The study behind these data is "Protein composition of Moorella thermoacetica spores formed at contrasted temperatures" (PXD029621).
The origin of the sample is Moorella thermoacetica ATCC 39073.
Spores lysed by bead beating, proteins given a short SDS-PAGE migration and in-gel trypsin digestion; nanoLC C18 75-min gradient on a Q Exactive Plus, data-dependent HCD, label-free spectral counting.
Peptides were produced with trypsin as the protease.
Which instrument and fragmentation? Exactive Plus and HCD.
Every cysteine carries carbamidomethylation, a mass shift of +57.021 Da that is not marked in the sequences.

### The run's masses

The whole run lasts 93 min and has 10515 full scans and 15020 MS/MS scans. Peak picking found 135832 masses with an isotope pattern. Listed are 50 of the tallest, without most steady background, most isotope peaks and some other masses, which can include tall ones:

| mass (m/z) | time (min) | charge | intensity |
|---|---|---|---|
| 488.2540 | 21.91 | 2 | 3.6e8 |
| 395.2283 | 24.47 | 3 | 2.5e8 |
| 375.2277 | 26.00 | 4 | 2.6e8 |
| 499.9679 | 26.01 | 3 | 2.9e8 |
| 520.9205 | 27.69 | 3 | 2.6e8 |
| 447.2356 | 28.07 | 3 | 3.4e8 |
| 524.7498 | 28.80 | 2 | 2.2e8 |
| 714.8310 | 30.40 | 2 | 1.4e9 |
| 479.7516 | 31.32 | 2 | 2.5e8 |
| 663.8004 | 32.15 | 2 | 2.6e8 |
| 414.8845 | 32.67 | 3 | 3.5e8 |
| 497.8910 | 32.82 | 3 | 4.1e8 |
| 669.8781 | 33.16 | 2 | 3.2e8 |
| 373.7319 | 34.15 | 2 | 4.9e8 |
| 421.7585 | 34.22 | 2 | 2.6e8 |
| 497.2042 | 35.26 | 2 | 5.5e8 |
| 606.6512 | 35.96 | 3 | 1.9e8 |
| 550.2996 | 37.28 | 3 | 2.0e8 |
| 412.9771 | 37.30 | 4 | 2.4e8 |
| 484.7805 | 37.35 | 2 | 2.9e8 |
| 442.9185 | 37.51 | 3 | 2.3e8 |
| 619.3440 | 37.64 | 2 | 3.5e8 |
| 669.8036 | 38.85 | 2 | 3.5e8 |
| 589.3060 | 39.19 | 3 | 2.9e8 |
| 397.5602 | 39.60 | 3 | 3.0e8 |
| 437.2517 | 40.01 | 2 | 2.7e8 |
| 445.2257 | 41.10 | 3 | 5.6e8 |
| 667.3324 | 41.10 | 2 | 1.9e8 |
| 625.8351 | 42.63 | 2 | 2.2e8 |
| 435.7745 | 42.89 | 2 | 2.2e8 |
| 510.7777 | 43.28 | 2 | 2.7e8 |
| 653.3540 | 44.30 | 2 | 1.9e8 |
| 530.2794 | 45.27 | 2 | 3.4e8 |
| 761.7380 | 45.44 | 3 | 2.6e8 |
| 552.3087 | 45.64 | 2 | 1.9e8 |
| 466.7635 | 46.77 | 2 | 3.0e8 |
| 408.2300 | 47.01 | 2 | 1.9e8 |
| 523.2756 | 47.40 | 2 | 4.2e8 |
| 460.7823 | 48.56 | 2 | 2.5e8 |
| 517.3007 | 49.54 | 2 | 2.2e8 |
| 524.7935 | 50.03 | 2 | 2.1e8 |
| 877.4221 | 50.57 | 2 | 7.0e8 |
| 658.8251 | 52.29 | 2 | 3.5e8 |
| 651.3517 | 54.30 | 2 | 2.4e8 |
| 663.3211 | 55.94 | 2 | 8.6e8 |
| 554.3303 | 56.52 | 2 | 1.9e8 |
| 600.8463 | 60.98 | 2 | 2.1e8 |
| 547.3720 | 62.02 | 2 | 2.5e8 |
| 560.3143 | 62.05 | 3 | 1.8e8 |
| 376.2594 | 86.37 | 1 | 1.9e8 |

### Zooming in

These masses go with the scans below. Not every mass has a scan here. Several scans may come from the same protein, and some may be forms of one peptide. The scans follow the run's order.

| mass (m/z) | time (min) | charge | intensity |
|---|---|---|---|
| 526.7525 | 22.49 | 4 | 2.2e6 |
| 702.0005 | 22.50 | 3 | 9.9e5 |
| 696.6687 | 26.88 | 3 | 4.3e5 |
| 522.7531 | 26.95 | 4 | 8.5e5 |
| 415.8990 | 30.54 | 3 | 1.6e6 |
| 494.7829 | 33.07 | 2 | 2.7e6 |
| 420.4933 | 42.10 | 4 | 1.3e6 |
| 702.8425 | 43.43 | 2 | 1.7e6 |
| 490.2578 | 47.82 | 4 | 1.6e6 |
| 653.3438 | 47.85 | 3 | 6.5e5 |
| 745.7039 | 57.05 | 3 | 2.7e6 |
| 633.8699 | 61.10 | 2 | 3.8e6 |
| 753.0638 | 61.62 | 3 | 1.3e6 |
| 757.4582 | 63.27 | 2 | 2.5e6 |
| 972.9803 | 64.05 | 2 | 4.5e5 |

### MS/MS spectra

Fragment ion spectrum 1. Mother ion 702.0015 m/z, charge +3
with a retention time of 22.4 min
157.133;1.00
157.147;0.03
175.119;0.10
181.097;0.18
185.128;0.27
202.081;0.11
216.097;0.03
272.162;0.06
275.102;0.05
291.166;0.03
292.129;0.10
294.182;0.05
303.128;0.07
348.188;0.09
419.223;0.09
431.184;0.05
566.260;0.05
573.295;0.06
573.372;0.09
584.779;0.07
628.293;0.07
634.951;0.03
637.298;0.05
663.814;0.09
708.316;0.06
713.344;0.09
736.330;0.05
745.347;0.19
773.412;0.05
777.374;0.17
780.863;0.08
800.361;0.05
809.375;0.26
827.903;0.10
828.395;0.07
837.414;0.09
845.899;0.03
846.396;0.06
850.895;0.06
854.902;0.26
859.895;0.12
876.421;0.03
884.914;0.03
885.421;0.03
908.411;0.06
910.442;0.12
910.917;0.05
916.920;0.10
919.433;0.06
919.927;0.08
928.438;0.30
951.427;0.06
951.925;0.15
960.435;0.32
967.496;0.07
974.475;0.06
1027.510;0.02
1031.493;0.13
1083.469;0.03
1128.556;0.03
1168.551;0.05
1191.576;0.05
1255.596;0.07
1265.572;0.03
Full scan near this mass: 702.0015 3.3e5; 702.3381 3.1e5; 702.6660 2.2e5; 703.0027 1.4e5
Top hit: AISNTGAYASHGHSIAM[Oxidation]AGGSK
Estimated confidence: high, 99%
Peak annotations: [(291.166, "y3"), (348.188, "y4"), (419.223, "y5"), (566.260, "y6"), (637.298, "y7"), (837.414, "y9"), (974.475, "y10"), (1031.493, "y11"), (1168.551, "y12"), (584.779, "y12(2+)"), (628.293, "y13(2+)"), (663.814, "y14(2+)"), (745.347, "y15(2+)"), (780.863, "y16(2+)"), (809.375, "y17(2+)"), (859.895, "y18(2+)"), (916.920, "y19(2+)"), (960.435, "y20(2+)"), (185.128, "b2"), (272.162, "b3"), (573.295, "y7-CH4SO"), (773.412, "y9-CH4SO"), (967.496, "y11-CH4SO"), (713.344, "y15-CH4SO(2+)"), (777.374, "y17-CH4SO(2+)"), (827.903, "y18-CH4SO(2+)"), (850.895, "y18-H2O(2+)"), (908.411, "y19-NH3(2+)"), (928.438, "y20-CH4SO(2+)"), (951.427, "y20-H2O(2+)"), (951.925, "y20-NH3(2+)"), (157.133, "a2"), (202.081, "int(SN)"), (216.097, "int(NT)"), (292.129, "int(GAY)"), (303.128, "int(SNT)")]

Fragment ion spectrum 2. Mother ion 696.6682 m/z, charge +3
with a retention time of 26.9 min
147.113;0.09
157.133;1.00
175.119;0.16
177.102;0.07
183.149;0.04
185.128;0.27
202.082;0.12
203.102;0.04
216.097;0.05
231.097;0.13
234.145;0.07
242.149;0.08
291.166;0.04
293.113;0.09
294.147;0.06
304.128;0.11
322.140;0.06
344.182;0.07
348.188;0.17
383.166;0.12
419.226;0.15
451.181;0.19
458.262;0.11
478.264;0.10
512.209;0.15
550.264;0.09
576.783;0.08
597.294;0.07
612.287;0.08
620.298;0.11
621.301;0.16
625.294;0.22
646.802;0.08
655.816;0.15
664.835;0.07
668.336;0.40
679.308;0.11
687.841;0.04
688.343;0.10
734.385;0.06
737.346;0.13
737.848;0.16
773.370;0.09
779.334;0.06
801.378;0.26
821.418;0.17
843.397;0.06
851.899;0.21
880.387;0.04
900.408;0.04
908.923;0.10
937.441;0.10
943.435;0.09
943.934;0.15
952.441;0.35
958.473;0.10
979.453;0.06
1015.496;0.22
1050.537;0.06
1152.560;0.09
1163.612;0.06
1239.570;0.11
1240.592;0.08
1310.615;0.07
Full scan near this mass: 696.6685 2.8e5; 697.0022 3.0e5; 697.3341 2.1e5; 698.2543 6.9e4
Relative to scan 1, this peptide measures about 16.00 Da lighter. Shared peaks include that scan's b2, y3, y4 and y5. Shifted by that mass: that scan's y6 to 550.264, y7 to 621.301, y9 to 821.418, y10 to 958.473, y11 to 1015.496.
Top hit: AISNTGAYASHGHSIAMAGGSK
Estimated confidence: high, 99%
Peak annotations: [(147.113, "y1"), (234.145, "y2"), (291.166, "y3"), (348.188, "y4"), (419.226, "y5"), (550.264, "y6"), (621.301, "y7"), (734.385, "y8"), (821.418, "y9"), (958.473, "y10"), (1015.496, "y11"), (1152.560, "y12"), (576.783, "y12(2+)"), (620.298, "y13(2+)"), (1310.615, "y14"), (655.816, "y14(2+)"), (737.346, "y15(2+)"), (801.378, "y17(2+)"), (851.899, "y18(2+)"), (908.923, "y19(2+)"), (952.441, "y20(2+)"), (185.128, "b2"), (900.408, "y19-NH3(2+)"), (943.435, "y20-H2O(2+)"), (943.934, "y20-NH3(2+)"), (597.294, "b7-H2O"), (625.294, "b13-H2O(2+)"), (157.133, "a2"), (202.082, "int(SN)"), (216.097, "int(NT)"), (304.128, "int(YAS-H2O)"), (322.140, "int(YAS)"), (737.848, "y15(2+) 13C")]
Likely also present: TELLNNQDYRK [z=2] - b2 231.097, b3 344.182, y7 937.441, y8 1050.537, y9 1163.612

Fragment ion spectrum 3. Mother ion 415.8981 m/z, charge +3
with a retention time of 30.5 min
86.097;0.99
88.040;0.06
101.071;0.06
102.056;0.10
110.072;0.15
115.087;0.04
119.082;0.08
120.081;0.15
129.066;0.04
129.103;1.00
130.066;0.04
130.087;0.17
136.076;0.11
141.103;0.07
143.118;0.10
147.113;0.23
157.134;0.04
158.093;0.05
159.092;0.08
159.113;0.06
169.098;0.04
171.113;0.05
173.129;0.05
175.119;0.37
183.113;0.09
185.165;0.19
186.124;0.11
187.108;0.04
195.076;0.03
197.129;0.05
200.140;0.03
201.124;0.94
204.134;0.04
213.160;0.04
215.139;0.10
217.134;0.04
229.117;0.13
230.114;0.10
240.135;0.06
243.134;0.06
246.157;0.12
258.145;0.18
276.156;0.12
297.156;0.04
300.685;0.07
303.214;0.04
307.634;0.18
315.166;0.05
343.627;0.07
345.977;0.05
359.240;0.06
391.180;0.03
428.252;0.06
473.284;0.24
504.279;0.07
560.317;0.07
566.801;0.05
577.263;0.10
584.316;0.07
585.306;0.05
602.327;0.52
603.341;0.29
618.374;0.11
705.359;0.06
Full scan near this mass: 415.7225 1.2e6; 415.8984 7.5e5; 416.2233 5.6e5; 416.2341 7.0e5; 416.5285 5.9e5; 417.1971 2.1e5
Top hit: GKELIKWDEK
Estimated confidence: high, 99%
Peak annotations: [(147.113, "y1"), (276.156, "y2"), (391.180, "y3"), (577.263, "y4"), (705.359, "y5"), (186.124, "b2"), (315.166, "b3"), (428.252, "b4"), (129.103, "y1-H2O"), (130.087, "y1-NH3"), (258.145, "y2-H2O"), (130.066, "y2-NH3(2+)"), (169.098, "b2-NH3"), (297.156, "b3-H2O"), (86.097, "imm. L/I"), (88.040, "imm. D"), (102.056, "imm. E"), (159.092, "imm. W")]

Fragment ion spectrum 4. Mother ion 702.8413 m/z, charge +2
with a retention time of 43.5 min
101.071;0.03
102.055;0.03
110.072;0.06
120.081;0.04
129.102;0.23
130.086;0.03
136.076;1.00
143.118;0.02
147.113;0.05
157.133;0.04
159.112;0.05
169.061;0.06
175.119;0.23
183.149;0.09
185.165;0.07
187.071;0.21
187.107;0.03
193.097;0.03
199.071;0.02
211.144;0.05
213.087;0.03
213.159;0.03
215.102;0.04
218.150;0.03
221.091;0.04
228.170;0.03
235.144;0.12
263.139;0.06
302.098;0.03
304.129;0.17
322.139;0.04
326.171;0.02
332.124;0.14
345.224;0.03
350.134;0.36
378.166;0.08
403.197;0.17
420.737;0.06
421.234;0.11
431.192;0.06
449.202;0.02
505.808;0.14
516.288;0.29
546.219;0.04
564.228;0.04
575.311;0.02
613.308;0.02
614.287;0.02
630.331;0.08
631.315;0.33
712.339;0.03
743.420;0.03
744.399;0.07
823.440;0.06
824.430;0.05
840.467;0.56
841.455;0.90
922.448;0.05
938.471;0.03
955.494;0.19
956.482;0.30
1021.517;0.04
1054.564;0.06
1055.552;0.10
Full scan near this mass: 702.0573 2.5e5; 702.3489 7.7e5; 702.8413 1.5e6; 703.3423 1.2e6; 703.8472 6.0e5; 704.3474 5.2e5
Top hit: EGYVDPLN[Deamidated]GNAVR
Estimated confidence: high, 98%
Peak annotations: [(175.119, "y1"), (345.224, "y3"), (516.288, "y5"), (631.315, "y6"), (744.399, "y7"), (841.455, "y8"), (421.234, "y8(2+)"), (956.482, "y9"), (1055.552, "y10"), (187.071, "b2"), (350.134, "b3"), (449.202, "b4"), (564.228, "b5"), (614.287, "y6-NH3"), (824.430, "y8-NH3"), (938.471, "y9-H2O"), (169.061, "b2-H2O"), (332.124, "b3-H2O"), (431.192, "b4-H2O"), (546.219, "b5-H2O"), (102.055, "a1"), (322.139, "a3"), (183.149, "int(PL-CO)"), (187.107, "int(VD-CO)"), (193.097, "int(GY-CO)"), (211.144, "int(PL)"), (213.087, "int(DP)"), (215.102, "int(VD)"), (221.091, "int(GY)"), (235.144, "int(YV-CO)"), (263.139, "int(YV)"), (326.171, "int(DPL)"), (378.166, "int(YVD)"), (136.076, "imm. Y")]

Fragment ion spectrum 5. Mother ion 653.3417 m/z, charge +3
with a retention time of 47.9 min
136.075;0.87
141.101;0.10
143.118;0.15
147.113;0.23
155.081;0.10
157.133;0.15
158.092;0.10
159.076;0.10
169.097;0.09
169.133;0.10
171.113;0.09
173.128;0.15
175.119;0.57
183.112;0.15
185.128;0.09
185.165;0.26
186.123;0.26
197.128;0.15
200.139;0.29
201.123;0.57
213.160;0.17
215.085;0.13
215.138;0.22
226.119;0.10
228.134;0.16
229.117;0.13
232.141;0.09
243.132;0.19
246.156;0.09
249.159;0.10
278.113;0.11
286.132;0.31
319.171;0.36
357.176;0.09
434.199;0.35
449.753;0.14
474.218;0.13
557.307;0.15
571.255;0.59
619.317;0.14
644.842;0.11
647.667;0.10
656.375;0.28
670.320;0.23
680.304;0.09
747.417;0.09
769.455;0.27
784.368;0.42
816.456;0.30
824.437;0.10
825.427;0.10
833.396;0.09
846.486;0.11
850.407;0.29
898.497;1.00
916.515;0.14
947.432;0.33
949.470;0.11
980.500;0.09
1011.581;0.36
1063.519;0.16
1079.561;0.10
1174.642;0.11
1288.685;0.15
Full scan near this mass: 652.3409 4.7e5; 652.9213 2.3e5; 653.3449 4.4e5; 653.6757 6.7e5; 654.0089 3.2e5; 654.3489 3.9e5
Top hit: TGRIEVLEIYNVHDSGR
Estimated confidence: high, 99%
Peak annotations: [(175.119, "y1"), (232.141, "y2"), (319.171, "y3"), (434.199, "y4"), (571.255, "y5"), (286.132, "y5(2+)"), (670.320, "y6"), (784.368, "y7"), (947.432, "y8"), (474.218, "y8(2+)"), (159.076, "b2"), (158.092, "b3(2+)"), (557.307, "b5"), (656.375, "b6"), (769.455, "b7"), (898.497, "b8"), (449.753, "b8(2+)"), (1011.581, "b9"), (1174.642, "b10"), (1288.685, "b11"), (644.842, "b11(2+)"), (647.667, "p-NH3(3+)"), (185.165, "int(VL-CO)"), (201.123, "int(EV-CO)"), (213.160, "int(VL)"), (215.138, "int(IE-CO)"), (229.117, "int(EV)"), (243.132, "int(IE)"), (278.113, "int(YN)"), (136.075, "imm. Y")]

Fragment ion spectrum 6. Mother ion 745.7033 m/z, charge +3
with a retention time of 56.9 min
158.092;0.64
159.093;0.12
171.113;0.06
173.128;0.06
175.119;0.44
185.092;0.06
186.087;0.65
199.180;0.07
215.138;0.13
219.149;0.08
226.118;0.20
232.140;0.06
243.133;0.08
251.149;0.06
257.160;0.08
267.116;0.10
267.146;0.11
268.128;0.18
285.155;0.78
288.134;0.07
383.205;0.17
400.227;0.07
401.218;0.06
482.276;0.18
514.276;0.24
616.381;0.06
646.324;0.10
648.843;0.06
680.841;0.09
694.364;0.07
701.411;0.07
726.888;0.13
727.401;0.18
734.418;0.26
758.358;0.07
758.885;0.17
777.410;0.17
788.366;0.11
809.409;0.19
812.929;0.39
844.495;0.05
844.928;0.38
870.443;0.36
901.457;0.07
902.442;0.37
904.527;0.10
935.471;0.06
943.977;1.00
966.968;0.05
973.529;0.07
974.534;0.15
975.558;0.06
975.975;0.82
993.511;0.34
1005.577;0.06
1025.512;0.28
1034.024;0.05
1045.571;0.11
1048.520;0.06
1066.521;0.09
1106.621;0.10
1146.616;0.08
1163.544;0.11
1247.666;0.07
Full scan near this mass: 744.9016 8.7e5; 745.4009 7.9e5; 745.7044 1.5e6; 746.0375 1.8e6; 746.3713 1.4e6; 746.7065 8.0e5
Top hit: NAVFDATGVAFDRLPM[Oxidation]NPQR
Estimated confidence: high, 99%
Peak annotations: [(175.119, "y1"), (400.227, "y3"), (514.276, "y4"), (758.358, "y6"), (680.841, "y11(2+)"), (758.885, "y13(2+)"), (809.409, "y14(2+)"), (844.928, "y15(2+)"), (902.442, "y16(2+)"), (975.975, "y17(2+)"), (1025.512, "y18(2+)"), (186.087, "b2"), (285.155, "b3"), (966.968, "b18(2+)"), (383.205, "y3-NH3"), (694.364, "y6-CH4SO"), (648.843, "y11-CH4SO(2+)"), (726.888, "y13-CH4SO(2+)"), (777.410, "y14-CH4SO(2+)"), (812.929, "y15-CH4SO(2+)"), (870.443, "y16-CH4SO(2+)"), (943.977, "y17-CH4SO(2+)"), (993.511, "y18-CH4SO(2+)"), (267.146, "b3-H2O"), (268.128, "b3-NH3"), (158.092, "a2"), (257.160, "a3"), (171.113, "int(AV)"), (226.118, "int(PQ)")]

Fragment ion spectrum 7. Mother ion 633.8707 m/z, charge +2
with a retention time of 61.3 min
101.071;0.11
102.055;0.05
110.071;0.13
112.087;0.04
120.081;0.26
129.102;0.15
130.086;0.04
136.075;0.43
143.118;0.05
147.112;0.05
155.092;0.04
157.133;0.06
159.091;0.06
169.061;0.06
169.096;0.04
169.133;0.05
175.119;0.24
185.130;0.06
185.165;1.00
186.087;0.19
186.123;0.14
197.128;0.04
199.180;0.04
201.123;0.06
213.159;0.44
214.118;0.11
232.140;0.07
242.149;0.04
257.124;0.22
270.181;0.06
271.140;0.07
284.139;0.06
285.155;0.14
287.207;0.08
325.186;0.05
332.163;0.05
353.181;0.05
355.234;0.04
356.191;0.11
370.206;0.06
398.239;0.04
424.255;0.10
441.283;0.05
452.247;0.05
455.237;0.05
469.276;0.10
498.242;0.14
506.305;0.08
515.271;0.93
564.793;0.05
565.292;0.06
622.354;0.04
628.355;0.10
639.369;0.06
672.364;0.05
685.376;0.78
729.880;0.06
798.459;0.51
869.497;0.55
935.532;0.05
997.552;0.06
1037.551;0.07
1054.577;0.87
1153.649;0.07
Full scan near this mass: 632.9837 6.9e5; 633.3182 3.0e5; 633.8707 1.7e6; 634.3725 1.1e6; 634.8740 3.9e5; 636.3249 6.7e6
Top hit: IVGQALGIPWGR
Estimated confidence: high, 99%
Peak annotations: [(175.119, "y1"), (232.140, "y2"), (515.271, "y4"), (628.355, "y5"), (685.376, "y6"), (798.459, "y7"), (869.497, "y8"), (997.552, "y9"), (1054.577, "y10"), (1153.649, "y11"), (213.159, "b2"), (270.181, "b3"), (398.239, "b4"), (469.276, "b5"), (498.242, "y4-NH3"), (1037.551, "y10-NH3"), (452.247, "b5-NH3"), (622.354, "b7-NH3"), (185.165, "a2"), (441.283, "a5"), (157.133, "int(AL-CO)"), (185.130, "int(AL)"), (186.087, "int(GQ)"), (242.149, "int(ALG)"), (257.124, "int(GQA)"), (284.139, "int(PW)"), (285.155, "int(VGQ)"), (355.234, "int(ALGI)"), (356.191, "int(VGQA)"), (370.206, "int(GQAL)"), (101.071, "imm. Q"), (112.087, "imm. R-NH3"), (159.091, "imm. W")]

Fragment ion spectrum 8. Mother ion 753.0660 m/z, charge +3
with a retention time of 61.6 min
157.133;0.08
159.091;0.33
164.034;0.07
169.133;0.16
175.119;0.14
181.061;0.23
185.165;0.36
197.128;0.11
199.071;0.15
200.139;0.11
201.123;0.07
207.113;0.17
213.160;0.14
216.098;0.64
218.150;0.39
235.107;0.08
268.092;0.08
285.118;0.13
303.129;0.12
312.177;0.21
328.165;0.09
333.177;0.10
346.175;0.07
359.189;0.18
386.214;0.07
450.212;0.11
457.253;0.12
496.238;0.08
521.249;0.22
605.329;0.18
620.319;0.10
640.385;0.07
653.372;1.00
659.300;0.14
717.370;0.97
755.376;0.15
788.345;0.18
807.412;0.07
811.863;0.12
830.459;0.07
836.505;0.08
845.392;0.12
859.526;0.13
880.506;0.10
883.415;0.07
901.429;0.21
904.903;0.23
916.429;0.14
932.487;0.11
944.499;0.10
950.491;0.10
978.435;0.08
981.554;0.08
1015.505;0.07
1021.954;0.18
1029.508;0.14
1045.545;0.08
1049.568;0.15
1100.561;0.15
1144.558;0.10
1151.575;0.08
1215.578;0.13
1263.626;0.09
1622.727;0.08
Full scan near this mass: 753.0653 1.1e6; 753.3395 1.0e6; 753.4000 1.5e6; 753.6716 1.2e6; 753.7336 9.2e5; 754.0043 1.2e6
Top hit: ALKYEPFTVYTNLPVAGAM[Oxidation]R
Estimated confidence: fairly high, 90%
Peak annotations: [(175.119, "y1"), (450.212, "y4"), (521.249, "y5"), (620.319, "y6"), (717.370, "y7"), (359.189, "y7(2+)"), (830.459, "y8"), (944.499, "y9"), (1045.545, "y10"), (605.329, "b5"), (950.491, "b8"), (1049.568, "b9"), (386.214, "y4-CH4SO"), (457.253, "y5-CH4SO"), (653.372, "y7-CH4SO"), (981.554, "y10-CH4SO"), (932.487, "b8-H2O"), (157.133, "a2"), (328.165, "int(PFT-H2O)"), (346.175, "int(PFT)")]
Likely also present: SQSFWDDEYAKIEYYDAK [z=3] - b2 216.098, y2 218.150, b3 303.129, y3 333.177, y4 496.238, y5 659.300, y6 788.345, y7 901.429, y9 1100.561, y10 1263.626, y13 1622.727

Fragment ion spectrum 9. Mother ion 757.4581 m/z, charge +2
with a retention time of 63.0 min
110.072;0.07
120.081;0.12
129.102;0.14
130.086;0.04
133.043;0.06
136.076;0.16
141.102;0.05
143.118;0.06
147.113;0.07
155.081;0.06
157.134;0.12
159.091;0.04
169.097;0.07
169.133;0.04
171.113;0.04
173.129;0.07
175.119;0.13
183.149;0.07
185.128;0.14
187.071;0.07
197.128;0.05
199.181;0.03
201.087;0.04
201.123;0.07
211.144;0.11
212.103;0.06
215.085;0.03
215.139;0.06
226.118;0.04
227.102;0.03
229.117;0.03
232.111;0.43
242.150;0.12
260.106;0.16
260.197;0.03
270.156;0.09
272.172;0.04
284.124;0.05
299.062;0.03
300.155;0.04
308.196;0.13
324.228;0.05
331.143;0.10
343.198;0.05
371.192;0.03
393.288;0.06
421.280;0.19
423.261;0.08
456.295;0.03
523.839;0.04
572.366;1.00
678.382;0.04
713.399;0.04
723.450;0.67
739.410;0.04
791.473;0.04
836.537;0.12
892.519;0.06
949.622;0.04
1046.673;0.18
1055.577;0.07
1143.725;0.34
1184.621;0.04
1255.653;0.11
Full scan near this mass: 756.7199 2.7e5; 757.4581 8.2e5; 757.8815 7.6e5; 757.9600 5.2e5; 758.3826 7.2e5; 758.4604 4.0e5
Top hit: ALGEPPIIPVAPAIR
Estimated confidence: high, 99%
Peak annotations: [(175.119, "y1"), (456.295, "y4"), (723.450, "y7"), (836.537, "y8"), (949.622, "y9"), (1046.673, "y10"), (523.839, "y10(2+)"), (1143.725, "y11"), (572.366, "y11(2+)"), (185.128, "b2"), (242.150, "b3"), (371.192, "b4"), (678.382, "b7"), (791.473, "b8"), (157.134, "a2"), (343.198, "a4"), (141.102, "int(AP-CO)"), (143.118, "int(LG-CO)"), (169.097, "int(AP)"), (169.133, "int(PV-CO)"), (171.113, "int(LG)"), (183.149, "int(PI-CO)"), (187.071, "int(GE)"), (197.128, "int(PV)"), (211.144, "int(PI)"), (227.102, "int(EP)"), (284.124, "int(GEP)"), (300.155, "int(LGE)"), (308.196, "int(PPI)"), (324.228, "int(PII)"), (421.280, "int(PPII)")]
Likely also present: CVAEYGADLIYLK [z=2] - y1 147.113, b2 260.106, y2 260.197, b3 331.143, y3 423.261, y8 892.519, y9 1055.577, y10 1184.621, y11 1255.653

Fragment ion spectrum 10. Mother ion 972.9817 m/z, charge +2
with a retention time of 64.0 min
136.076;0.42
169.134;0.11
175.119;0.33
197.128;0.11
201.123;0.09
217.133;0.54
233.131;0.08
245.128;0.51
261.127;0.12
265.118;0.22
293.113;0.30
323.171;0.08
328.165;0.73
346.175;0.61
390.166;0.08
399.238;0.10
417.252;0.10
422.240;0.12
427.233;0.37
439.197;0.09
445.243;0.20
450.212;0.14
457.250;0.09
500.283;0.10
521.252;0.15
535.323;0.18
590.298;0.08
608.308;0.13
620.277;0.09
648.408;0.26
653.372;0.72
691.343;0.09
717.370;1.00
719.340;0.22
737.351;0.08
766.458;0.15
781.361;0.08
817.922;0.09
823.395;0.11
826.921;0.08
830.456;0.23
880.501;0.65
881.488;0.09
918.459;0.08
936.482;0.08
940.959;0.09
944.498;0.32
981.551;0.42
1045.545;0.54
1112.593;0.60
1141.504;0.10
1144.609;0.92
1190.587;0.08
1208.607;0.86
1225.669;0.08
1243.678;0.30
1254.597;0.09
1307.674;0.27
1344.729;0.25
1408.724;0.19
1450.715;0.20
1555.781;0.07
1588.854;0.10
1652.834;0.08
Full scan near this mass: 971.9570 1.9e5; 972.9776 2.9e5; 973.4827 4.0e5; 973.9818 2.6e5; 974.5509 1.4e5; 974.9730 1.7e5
Against scan 8, the neutral mass is about 312.23 Da lighter. Recurring here: that scan's y1, y4, y5, y7, y8, y9 and y10. Shifted by that mass: that scan's b9 to 737.351 (b6 here).
Top hit: YEPFTVYTNLPVAGAM[Oxidation]R
Estimated confidence: high, 99%
Peak annotations: [(175.119, "y1"), (450.212, "y4"), (521.252, "y5"), (717.370, "y7"), (830.456, "y8"), (944.498, "y9"), (1045.545, "y10"), (1208.607, "y11"), (1307.674, "y12"), (1408.724, "y13"), (1555.781, "y14"), (1652.834, "y15"), (826.921, "y15(2+)"), (293.113, "b2"), (390.166, "b3"), (737.351, "b6"), (457.250, "y5-CH4SO"), (653.372, "y7-CH4SO"), (766.458, "y8-CH4SO"), (880.501, "y9-CH4SO"), (981.551, "y10-CH4SO"), (1144.609, "y11-CH4SO"), (1190.587, "y11-H2O"), (1243.678, "y12-CH4SO"), (1344.729, "y13-CH4SO"), (1588.854, "y15-CH4SO"), (817.922, "y15-H2O(2+)"), (620.277, "b5-H2O"), (719.340, "b6-H2O"), (265.118, "a2"), (328.165, "int(PFT-H2O)"), (346.175, "int(PFT)"), (445.243, "int(PFTV)"), (608.308, "int(PFTVY)"), (136.076, "imm. Y")]

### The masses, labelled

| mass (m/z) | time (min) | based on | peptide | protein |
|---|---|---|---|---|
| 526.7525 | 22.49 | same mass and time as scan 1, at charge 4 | AISNTGAYASHGHSIAM[Oxidation]AGGSK | Xanthine dehydrogenase, molybdenum binding subunit apoprotein (Q2RH31) |
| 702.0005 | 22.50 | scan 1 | AISNTGAYASHGHSIAM[Oxidation]AGGSK | Xanthine dehydrogenase, molybdenum binding subunit apoprotein (Q2RH31) |
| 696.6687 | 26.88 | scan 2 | AISNTGAYASHGHSIAMAGGSK | Xanthine dehydrogenase, molybdenum binding subunit apoprotein (Q2RH31) |
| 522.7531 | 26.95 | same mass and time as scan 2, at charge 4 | AISNTGAYASHGHSIAMAGGSK | Xanthine dehydrogenase, molybdenum binding subunit apoprotein (Q2RH31) |
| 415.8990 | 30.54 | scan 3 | GKELIKWDEK | Xanthine dehydrogenase, molybdenum binding subunit apoprotein (Q2RH31) |
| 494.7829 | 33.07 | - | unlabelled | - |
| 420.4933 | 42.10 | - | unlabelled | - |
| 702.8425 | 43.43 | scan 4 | EGYVDPLN[Deamidated]GNAVR | Xanthine dehydrogenase, molybdenum binding subunit apoprotein (Q2RH31) |
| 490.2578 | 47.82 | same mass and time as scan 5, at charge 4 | TGRIEVLEIYNVHDSGR | Xanthine dehydrogenase, molybdenum binding subunit apoprotein (Q2RH31) |
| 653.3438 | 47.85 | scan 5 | TGRIEVLEIYNVHDSGR | Xanthine dehydrogenase, molybdenum binding subunit apoprotein (Q2RH31) |
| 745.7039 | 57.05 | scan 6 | NAVFDATGVAFDRLPM[Oxidation]NPQR | Xanthine dehydrogenase, molybdenum binding subunit apoprotein (Q2RH31) |
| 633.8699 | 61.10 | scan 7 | IVGQALGIPWGR | Xanthine dehydrogenase, molybdenum binding subunit apoprotein (Q2RH31) |
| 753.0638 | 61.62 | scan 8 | ALKYEPFTVYTNLPVAGAM[Oxidation]R | Xanthine dehydrogenase, molybdenum binding subunit apoprotein (Q2RH31) |
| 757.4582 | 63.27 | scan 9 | ALGEPPIIPVAPAIR | Xanthine dehydrogenase, molybdenum binding subunit apoprotein (Q2RH31) |
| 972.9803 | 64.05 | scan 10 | YEPFTVYTNLPVAGAM[Oxidation]R | Xanthine dehydrogenase, molybdenum binding subunit apoprotein (Q2RH31) |

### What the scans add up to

- Scans 1, 2, 3, 4, 5, 6, 7, 8, 9 and 10: 9 peptides of Xanthine dehydrogenase, molybdenum binding subunit apoprotein (Moth_1960, Q2RH31). These scans cover residues 226-237, 313-334, 343-362, 399-411, 422-431, 629-645 and 718-752 of its 763 residues.